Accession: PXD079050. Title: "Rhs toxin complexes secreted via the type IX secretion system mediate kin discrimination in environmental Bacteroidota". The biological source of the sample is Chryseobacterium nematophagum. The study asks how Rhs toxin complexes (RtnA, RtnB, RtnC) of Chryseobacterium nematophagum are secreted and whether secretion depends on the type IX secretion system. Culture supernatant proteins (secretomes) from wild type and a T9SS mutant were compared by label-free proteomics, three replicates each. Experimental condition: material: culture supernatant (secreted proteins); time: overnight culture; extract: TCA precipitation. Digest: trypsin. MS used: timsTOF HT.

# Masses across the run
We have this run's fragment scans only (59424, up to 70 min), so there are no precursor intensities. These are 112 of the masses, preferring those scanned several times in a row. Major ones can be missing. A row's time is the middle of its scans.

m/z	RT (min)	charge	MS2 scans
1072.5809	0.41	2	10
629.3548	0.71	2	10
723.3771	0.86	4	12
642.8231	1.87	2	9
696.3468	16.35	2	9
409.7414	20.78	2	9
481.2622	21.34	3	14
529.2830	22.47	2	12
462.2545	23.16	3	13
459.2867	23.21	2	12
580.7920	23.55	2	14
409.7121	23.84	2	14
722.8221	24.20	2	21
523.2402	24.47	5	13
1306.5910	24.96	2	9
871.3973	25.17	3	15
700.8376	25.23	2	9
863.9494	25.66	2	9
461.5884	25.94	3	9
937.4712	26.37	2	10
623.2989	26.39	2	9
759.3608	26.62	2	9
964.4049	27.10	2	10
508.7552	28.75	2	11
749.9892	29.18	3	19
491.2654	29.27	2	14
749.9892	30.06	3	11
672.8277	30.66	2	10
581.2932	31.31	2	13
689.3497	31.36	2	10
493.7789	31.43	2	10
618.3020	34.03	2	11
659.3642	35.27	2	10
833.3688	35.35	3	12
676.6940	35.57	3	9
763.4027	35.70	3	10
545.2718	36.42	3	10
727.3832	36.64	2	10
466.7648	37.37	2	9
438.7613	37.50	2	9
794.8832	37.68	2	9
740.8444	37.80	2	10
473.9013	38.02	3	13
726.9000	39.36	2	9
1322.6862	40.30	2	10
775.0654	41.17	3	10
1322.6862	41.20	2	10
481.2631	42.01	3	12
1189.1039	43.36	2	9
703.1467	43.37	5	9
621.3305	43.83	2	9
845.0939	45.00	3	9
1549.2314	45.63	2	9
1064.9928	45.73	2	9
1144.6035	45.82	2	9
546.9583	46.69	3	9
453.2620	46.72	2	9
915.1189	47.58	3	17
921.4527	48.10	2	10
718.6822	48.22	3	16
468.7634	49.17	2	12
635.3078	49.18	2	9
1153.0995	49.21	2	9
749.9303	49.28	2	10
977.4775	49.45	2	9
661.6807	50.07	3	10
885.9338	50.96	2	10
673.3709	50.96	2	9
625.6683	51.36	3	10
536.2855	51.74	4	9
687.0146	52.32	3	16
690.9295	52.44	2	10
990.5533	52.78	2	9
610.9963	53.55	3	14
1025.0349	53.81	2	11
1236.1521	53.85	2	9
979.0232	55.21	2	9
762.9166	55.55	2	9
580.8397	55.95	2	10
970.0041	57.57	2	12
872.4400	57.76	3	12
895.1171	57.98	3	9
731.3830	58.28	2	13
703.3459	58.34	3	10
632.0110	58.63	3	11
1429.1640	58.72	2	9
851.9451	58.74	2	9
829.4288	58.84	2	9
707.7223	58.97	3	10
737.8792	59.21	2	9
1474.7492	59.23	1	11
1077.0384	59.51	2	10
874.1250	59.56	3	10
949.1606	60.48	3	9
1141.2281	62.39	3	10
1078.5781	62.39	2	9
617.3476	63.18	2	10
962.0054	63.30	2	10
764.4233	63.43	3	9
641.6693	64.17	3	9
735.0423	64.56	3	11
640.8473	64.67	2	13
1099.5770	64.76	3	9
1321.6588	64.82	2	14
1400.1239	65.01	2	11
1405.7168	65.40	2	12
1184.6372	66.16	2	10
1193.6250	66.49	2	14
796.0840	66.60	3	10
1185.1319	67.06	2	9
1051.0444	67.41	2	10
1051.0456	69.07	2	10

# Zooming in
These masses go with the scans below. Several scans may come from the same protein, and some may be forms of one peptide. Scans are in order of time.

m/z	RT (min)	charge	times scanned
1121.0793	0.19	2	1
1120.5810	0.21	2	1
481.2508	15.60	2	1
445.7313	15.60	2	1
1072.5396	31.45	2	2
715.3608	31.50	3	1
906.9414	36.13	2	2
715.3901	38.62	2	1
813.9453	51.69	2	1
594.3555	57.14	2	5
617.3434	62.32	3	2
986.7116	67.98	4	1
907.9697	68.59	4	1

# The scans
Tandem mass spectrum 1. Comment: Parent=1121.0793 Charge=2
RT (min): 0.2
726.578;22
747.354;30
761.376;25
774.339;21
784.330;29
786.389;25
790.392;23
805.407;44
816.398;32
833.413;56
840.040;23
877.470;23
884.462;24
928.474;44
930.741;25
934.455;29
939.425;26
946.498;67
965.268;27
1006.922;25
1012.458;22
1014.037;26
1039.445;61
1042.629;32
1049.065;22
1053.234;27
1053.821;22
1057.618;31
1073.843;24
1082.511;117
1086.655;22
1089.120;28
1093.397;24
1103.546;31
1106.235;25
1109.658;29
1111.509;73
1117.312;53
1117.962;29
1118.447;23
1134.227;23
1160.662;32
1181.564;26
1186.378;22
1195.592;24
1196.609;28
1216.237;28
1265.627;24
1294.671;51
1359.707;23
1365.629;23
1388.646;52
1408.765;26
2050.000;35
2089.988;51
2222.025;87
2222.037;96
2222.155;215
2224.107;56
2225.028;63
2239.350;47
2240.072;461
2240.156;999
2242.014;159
Leading candidate: QSYGGLNIIVLGSGNTYIENK selected as M+1 - 75%
Source protein: Glycogen synthase (glgA, A0A3M7TH12), if the peptide is right
Fragment annotation:
- b8+, 833.41
- b9+, 946.50
- y10+, 1082.51
- y11+, 1195.59
- y12+, 1294.67
- parent+, 2240.16

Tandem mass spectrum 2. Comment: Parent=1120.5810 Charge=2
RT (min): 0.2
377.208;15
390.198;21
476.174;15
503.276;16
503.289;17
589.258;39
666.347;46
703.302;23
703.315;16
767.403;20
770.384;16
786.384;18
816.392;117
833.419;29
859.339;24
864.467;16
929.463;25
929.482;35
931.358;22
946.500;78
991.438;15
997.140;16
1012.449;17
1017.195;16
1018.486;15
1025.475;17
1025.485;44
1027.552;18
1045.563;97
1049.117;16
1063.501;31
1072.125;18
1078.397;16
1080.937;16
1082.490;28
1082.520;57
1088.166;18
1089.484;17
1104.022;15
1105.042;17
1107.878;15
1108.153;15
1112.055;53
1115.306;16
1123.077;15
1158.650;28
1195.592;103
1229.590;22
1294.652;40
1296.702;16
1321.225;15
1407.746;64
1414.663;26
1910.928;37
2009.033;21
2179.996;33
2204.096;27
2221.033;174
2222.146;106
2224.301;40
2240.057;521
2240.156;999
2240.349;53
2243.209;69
Leading candidate: QSYGGLNIIVLGSGNTYIENK - 90%
Source protein: Glycogen synthase (glgA, A0A3M7TH12)
Fragment annotation:
- y3+, 390.20
- b5-NH3+, 476.17
- y4+, 503.28
- b6-NH3+, 589.26
- y5+, 666.35
- b7-NH3+, 703.30
- y6+, 767.40
- b8-NH3+, 816.39
- b8+, 833.42
- b9-NH3+, 929.48
- b9+, 946.50
- y9+, 1025.49
- b10-H2O+, 1027.55
- b10+, 1045.56
- y10+, 1082.52
- parent-NH3++, 1112.06
- b11+, 1158.65
- y11+, 1195.59
- y12+, 1294.65
- y13+, 1407.75
- parent+, 2240.16

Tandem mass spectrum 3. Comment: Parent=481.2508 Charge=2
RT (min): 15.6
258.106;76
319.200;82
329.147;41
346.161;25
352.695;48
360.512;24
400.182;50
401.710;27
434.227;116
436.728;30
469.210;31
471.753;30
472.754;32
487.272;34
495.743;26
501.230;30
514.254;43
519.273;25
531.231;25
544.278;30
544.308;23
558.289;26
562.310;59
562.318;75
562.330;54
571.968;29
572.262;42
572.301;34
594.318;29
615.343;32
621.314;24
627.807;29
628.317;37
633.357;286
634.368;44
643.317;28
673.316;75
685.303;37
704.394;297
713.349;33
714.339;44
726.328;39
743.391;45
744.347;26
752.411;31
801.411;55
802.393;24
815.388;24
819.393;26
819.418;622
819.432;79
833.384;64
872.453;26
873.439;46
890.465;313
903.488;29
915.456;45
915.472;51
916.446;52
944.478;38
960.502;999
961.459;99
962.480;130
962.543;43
Leading candidate: AADAAKDATK - 99%
Source protein: Entericidin EcnAB (D1631_01545, A0A3M7TBW9)
Fragment annotation:
- b3+, 258.11
- y3+, 319.20
- b4+, 329.15
- y7++, 352.70
- b5+, 400.18
- y4+, 434.23
- y9-H2O++, 436.73
- y5-H2O+, 544.31
- y5+, 562.32
- y6-H2O+, 615.34
- y6+, 633.36
- b7+, 643.32
- y7+, 704.39
- b8+, 714.34
- y8-H2O+, 801.41
- y8-NH3+, 802.39
- b9+, 815.39
- y8+, 819.42
- y9-H2O+, 872.45
- y9-NH3+, 873.44
- y9+, 890.47

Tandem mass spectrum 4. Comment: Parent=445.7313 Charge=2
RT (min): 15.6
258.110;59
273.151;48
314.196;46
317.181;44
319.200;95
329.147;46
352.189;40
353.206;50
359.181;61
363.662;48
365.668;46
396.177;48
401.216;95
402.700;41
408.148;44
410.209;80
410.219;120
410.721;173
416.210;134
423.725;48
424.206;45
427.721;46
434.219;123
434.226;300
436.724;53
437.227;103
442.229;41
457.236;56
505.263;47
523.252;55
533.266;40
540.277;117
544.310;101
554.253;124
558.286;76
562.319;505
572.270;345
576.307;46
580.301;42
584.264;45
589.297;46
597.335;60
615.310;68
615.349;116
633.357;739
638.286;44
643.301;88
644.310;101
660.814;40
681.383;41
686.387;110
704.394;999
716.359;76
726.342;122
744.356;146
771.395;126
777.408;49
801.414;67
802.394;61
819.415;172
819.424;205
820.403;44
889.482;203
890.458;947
Relative to scan 3, this peptide measures about 71.04 Da lighter. Recurring here: scan 3's y3+, y4+, y5+, y6+, y7+ and y8+. Moved by the same mass: that scan's b4+ to 258.11 (b3+ here), b5+ to 329.15 (b4+ here), b7+ to 572.27 (b6+ here), b8+ to 643.30 (b7+ here), b9+ to 744.36 (b8+ here).
Leading candidate: ADAAKDATK - 99%
Source protein: Entericidin EcnAB (D1631_01545, A0A3M7TBW9)
Fragment annotation:
- b3+, 258.11
- y5-NH3++, 273.15
- y6++, 317.18
- y3+, 319.20
- b4+, 329.15
- y8-H2O++, 401.22
- y8++, 410.22
- y4-H2O+, 416.21
- y4+, 434.23
- parent-H2O++, 436.72
- parent-NH3++, 437.23
- b5+, 457.24
- y5-H2O+, 544.31
- b6-H2O+, 554.25
- y5+, 562.32
- b6+, 572.27
- a7+, 615.31
- y6-H2O+, 615.35
- y6+, 633.36
- b7+, 643.30
- y7-H2O+, 686.39
- y7+, 704.39
- a8+, 716.36
- b8-H2O+, 726.34
- b8+, 744.36
- y8-H2O+, 801.41
- y8-NH3+, 802.39
- y8+, 819.42
- parent+, 890.46

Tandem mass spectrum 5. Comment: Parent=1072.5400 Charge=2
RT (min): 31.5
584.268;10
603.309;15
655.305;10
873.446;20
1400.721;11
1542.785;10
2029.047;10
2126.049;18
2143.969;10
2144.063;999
Leading candidate: DAAAATTAAGAEAAKGAAAGAADAAK - 60%
Source protein: Entericidin EcnAB (D1631_01545, A0A3M7TBW9), if the peptide is right
Fragment annotation:
- b7-H2O+, 584.27
- y7+, 603.31
- b8-H2O+, 655.31
- y11+, 873.45
- y17+, 1400.72
- y19+, 1542.79
- y25+, 2029.05
- parent+, 2144.06

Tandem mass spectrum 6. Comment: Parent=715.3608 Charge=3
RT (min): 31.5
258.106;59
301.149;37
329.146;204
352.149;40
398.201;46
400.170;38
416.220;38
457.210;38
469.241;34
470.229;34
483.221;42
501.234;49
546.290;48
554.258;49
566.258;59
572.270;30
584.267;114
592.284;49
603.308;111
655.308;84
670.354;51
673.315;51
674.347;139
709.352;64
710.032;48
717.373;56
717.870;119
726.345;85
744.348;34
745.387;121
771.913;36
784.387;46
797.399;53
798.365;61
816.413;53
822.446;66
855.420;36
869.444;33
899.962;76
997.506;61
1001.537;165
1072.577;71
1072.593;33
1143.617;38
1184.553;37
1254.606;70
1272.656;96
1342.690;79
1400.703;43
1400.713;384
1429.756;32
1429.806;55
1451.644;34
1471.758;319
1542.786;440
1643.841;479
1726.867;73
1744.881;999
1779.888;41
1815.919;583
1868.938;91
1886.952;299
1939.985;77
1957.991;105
Leading candidate: DAAAATTAAGAEAAKGAAAGAADAAK - 99%
Source protein: Entericidin EcnAB (D1631_01545, A0A3M7TBW9)
Fragment annotation:
- b3+, 258.11
- a4+, 301.15
- b4+, 329.15
- b6-H2O+, 483.22
- b6+, 501.23
- y6+, 546.29
- b7-H2O+, 584.27
- y7+, 603.31
- b8-H2O+, 655.31
- b8+, 673.32
- y8+, 674.35
- parent-H2O+++, 709.35
- b9-H2O+, 726.35
- b9+, 744.35
- y9+, 745.39
- y10+, 816.41
- y11-H2O+, 855.42
- y22-NH3++, 899.96
- y12+, 1001.54
- y13+, 1072.58
- y14+, 1143.62
- b15-NH3+, 1254.61
- y15+, 1272.66
- y17+, 1400.71
- y18+, 1471.76
- y19+, 1542.79
- y20+, 1643.84
- y21-H2O+, 1726.87
- y21+, 1744.88
- y22+, 1815.92
- y23-H2O+, 1868.94
- y23+, 1886.95
- y24-H2O+, 1939.99
- y24+, 1957.99

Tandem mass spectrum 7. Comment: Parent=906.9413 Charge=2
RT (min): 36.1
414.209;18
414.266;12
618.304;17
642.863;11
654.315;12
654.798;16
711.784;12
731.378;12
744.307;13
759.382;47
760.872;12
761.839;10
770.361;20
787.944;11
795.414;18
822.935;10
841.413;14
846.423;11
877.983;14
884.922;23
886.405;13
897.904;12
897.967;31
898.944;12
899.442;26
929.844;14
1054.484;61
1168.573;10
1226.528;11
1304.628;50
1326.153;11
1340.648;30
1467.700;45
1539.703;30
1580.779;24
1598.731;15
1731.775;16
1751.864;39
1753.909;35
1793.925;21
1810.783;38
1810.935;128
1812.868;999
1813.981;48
Leading candidate: MTIYHLSTEC(cam)YPVAK - 90%
Source protein: Glycogen synthase (glgA, A0A3M7TH12)
Fragment annotation:
- y4+, 414.27
- b6+, 759.38
- y14++, 841.41
- b7+, 846.42
- y9+, 1054.48
- y11+, 1304.63
- y12+, 1467.70
- y13+, 1580.78
- parent+, 1812.87

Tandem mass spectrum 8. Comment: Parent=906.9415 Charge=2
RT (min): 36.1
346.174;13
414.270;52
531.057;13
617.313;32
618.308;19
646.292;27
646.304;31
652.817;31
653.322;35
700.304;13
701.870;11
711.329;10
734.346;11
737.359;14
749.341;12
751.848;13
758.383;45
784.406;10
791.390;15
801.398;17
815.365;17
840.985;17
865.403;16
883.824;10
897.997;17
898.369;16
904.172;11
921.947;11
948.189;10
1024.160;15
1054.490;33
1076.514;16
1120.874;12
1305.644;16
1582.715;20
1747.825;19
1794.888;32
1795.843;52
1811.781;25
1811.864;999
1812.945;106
Leading candidate: MTIYHLSTEC(cam)YPVAK - 90%
Source protein: Glycogen synthase (glgA, A0A3M7TH12)
Fragment annotation:
- b3+, 346.17
- y4+, 414.27
- a5+, 618.31
- b5+, 646.30
- y11++, 652.82
- y11++ isotope, 653.32
- b11++, 700.30
- y12++, 734.35
- y6+, 737.36
- y9+, 1054.49
- b9+, 1076.51

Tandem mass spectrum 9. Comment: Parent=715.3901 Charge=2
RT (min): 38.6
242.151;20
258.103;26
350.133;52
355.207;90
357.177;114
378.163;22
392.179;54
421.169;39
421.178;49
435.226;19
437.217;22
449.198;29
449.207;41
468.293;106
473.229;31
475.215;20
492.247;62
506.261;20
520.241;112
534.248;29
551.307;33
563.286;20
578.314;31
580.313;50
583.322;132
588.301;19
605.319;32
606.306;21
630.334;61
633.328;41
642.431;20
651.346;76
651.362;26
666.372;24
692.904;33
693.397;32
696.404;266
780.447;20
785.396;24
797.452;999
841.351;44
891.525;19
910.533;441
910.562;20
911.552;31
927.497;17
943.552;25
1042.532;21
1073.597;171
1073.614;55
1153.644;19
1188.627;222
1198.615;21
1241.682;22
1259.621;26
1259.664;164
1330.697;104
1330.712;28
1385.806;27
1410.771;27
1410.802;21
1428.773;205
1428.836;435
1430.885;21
Leading candidate: VAADYITLDLHAK - 99%
Source protein: Adenine deaminase (ade, A0A3M7LA50)
Fragment annotation:
- b3+, 242.15
- internal-ADY, 350.13
- y3+, 355.21
- b4+, 357.18
- internal-DYI, 392.18
- internal-AADY, 421.17
- internal-DLHA, 437.22
- y4+, 468.29
- a5+, 492.25
- b5+, 520.24
- y5+, 583.32
- y11++, 630.33
- b6+, 633.33
- y6+, 696.40
- y7+, 797.45
- y8+, 910.53
- y9+, 1073.60
- y10+, 1188.63
- y11+, 1259.66
- y12+, 1330.70

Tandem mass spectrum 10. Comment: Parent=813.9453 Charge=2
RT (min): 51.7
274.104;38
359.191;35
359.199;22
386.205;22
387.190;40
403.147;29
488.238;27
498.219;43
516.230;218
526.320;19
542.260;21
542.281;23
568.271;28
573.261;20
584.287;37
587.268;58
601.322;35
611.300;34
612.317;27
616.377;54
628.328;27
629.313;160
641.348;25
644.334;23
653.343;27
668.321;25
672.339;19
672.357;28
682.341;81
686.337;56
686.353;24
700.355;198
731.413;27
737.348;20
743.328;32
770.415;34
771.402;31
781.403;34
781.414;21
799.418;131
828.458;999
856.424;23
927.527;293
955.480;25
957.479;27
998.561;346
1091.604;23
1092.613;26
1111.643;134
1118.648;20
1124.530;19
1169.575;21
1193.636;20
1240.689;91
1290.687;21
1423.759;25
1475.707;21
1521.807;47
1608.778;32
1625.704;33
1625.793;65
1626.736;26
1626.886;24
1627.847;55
Leading candidate: no reliable match
Part of the spectrum fits: SANIEIAVPDISLAGR, charge 2, m/z 813.45; its peaks: b4+ 386.21, y6+ 616.38, b6+ 628.33, y8+ 828.46, y9+ 927.53, y10+ 998.56, y11+ 1111.64, y12+ 1240.69

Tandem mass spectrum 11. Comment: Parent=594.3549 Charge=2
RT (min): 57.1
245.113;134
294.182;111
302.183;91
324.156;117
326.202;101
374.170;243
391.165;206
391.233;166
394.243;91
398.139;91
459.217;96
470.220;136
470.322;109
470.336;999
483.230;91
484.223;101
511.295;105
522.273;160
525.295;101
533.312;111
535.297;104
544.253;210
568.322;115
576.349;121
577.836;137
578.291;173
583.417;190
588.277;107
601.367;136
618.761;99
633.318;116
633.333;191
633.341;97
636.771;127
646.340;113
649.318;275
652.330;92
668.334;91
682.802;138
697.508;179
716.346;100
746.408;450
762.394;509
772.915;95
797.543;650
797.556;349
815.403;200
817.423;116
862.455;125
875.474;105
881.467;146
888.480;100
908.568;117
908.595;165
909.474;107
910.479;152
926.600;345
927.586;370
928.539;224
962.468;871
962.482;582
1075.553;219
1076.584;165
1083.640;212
Leading candidate: NFETLIPLLK - 90%
Source protein: Adenine deaminase (ade, A0A3M7LA50)
Fragment annotation:
- b3+, 391.17
- y4+, 470.34
- y5+, 583.42
- b5-NH3+, 588.28
- y7+, 797.56
- y8-H2O+, 908.60
- y8+, 926.60

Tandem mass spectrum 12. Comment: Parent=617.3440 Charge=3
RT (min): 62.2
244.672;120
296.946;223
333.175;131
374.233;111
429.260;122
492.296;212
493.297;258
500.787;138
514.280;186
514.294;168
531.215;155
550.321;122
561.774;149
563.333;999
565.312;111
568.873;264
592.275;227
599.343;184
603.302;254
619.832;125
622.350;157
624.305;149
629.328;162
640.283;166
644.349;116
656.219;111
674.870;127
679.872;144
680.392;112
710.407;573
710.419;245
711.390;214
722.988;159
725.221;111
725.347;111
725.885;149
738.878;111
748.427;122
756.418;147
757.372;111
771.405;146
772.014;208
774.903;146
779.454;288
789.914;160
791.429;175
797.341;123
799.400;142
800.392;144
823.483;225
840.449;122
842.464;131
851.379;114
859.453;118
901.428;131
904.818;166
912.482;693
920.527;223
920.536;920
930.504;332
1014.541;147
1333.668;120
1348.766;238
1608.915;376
Leading candidate: EYGLKPELPLFAFIGR - 90%
Source protein: Glycogen synthase (glgA, A0A3M7TH12)
Fragment annotation:
- y4+, 492.30
- b9++, 514.28
- y5+, 563.33
- b11++, 644.35
- b12++, 679.87
- y6+, 710.41
- y14++, 779.45
- b7-H2O+, 799.40
- b7-NH3+, 800.39
- y7+, 823.48
- b8-H2O+, 912.48
- y8+, 920.54
- b8+, 930.50

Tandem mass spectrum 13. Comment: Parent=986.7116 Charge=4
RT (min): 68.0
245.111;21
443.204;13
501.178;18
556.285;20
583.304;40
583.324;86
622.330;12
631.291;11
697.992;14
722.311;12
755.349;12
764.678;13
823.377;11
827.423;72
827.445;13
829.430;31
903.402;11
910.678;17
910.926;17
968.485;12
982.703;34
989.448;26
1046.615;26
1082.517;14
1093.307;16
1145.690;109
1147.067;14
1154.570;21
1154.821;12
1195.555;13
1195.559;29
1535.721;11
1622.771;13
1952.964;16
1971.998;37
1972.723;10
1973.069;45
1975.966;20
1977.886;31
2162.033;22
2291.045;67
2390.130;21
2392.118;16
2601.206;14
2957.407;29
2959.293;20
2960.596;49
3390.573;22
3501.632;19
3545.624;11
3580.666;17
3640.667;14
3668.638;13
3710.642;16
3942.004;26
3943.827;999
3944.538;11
Leading candidate: AYAHLEQENERPPSPEELAEVLDMSEEDIKESMK - 90%
Source protein: RNA polymerase sigma factor RpoD/SigA (D1631_11190, A0A3M7L9N2)
Fragment annotation:
- b4+, 443.20
- b5+, 556.29
- y5+, 622.33
- b17++, 989.45
- y10+, 1195.56
- b21++, 1195.56
- b13+, 1535.72
- b14+, 1622.77
- b17+, 1977.89
- b19+, 2162.03
- b20+, 2291.05
- b21+, 2390.13
- y21-NH3+, 2392.12
- b23-NH3+, 2601.21
- y30+, 3501.63
- parent+, 3943.83

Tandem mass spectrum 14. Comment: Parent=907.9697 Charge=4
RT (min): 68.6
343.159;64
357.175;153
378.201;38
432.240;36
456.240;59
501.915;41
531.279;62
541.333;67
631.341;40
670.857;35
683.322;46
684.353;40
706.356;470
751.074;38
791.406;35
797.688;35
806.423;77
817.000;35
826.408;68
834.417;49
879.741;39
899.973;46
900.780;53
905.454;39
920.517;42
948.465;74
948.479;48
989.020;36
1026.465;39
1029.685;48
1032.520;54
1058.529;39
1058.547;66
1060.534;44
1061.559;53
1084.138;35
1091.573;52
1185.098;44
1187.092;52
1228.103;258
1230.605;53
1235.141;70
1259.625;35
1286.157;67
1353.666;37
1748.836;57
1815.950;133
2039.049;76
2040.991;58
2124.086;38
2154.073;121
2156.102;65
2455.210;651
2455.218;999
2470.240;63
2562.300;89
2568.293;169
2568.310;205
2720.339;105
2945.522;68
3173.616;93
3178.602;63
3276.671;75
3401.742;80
Leading candidate: INEVLDTYILPGFIDSHVHIESSMLVPSEFAR - 90%
Source protein: Adenine deaminase (ade, A0A3M7LA50)
Fragment annotation:
- internal-NEV, 343.16
- b3+, 357.18
- internal-TYI, 378.20
- b4+, 456.24
- b6+, 684.35
- y6+, 706.36
- b8+, 948.47
- y9-NH3+, 1032.52
- y28+++, 1058.53
- b9+, 1061.56
- y29+++, 1091.57
- y22++, 1228.10
- y18+, 2040.99
- y19+, 2154.07
- y22+, 2455.21
- b23-H2O+, 2562.30
- y23+, 2568.29
- y26+, 2945.52
- y28+, 3173.62
- y30+, 3401.74

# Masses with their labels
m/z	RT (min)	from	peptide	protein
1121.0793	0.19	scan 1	QSYGGLNIIVLGSGNTYIENK selected as M+1 (uncertain)	glgA, if the peptide is right
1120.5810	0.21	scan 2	QSYGGLNIIVLGSGNTYIENK	glgA
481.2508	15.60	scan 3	AADAAKDATK	Entericidin EcnAB (A0A3M7TBW9)
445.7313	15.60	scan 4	ADAAKDATK	Entericidin EcnAB (A0A3M7TBW9)
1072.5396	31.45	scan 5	DAAAATTAAGAEAAKGAAAGAADAAK (uncertain)	Entericidin EcnAB (A0A3M7TBW9), if the peptide is right
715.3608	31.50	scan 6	DAAAATTAAGAEAAKGAAAGAADAAK	Entericidin EcnAB (A0A3M7TBW9)
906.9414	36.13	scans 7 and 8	MTIYHLSTEC(cam)YPVAK	glgA
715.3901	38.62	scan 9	VAADYITLDLHAK	ade
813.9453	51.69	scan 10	unknown	-
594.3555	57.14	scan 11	NFETLIPLLK	ade
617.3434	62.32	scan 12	EYGLKPELPLFAFIGR	glgA
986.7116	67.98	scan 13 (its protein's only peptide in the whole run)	AYAHLEQENERPPSPEELAEVLDMSEEDIKESMK	RNA polymerase sigma factor RpoD/SigA (A0A3M7L9N2) (rests on one peptide)
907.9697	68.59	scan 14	INEVLDTYILPGFIDSHVHIESSMLVPSEFAR	ade

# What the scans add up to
- Scans 2, 7, 8 and 12: 3 peptides of Glycogen synthase (glgA, A0A3M7TH12). These scans cover residues 1-15, 282-297 and 317-337 of its 476 residues. Scan 1 may belong here too.
- Scans 3, 4 and 6: 3 peptides of Entericidin EcnAB (D1631_01545, A0A3M7TBW9). These scans cover residues 65-90 and 99-108 of its 113 residues. Scan 5 may belong here too.
- Scans 9, 11 and 14: 3 peptides of Adenine deaminase (ade, A0A3M7LA50). These scans cover residues 35-66, 225-234 and 485-497 of its 542 residues.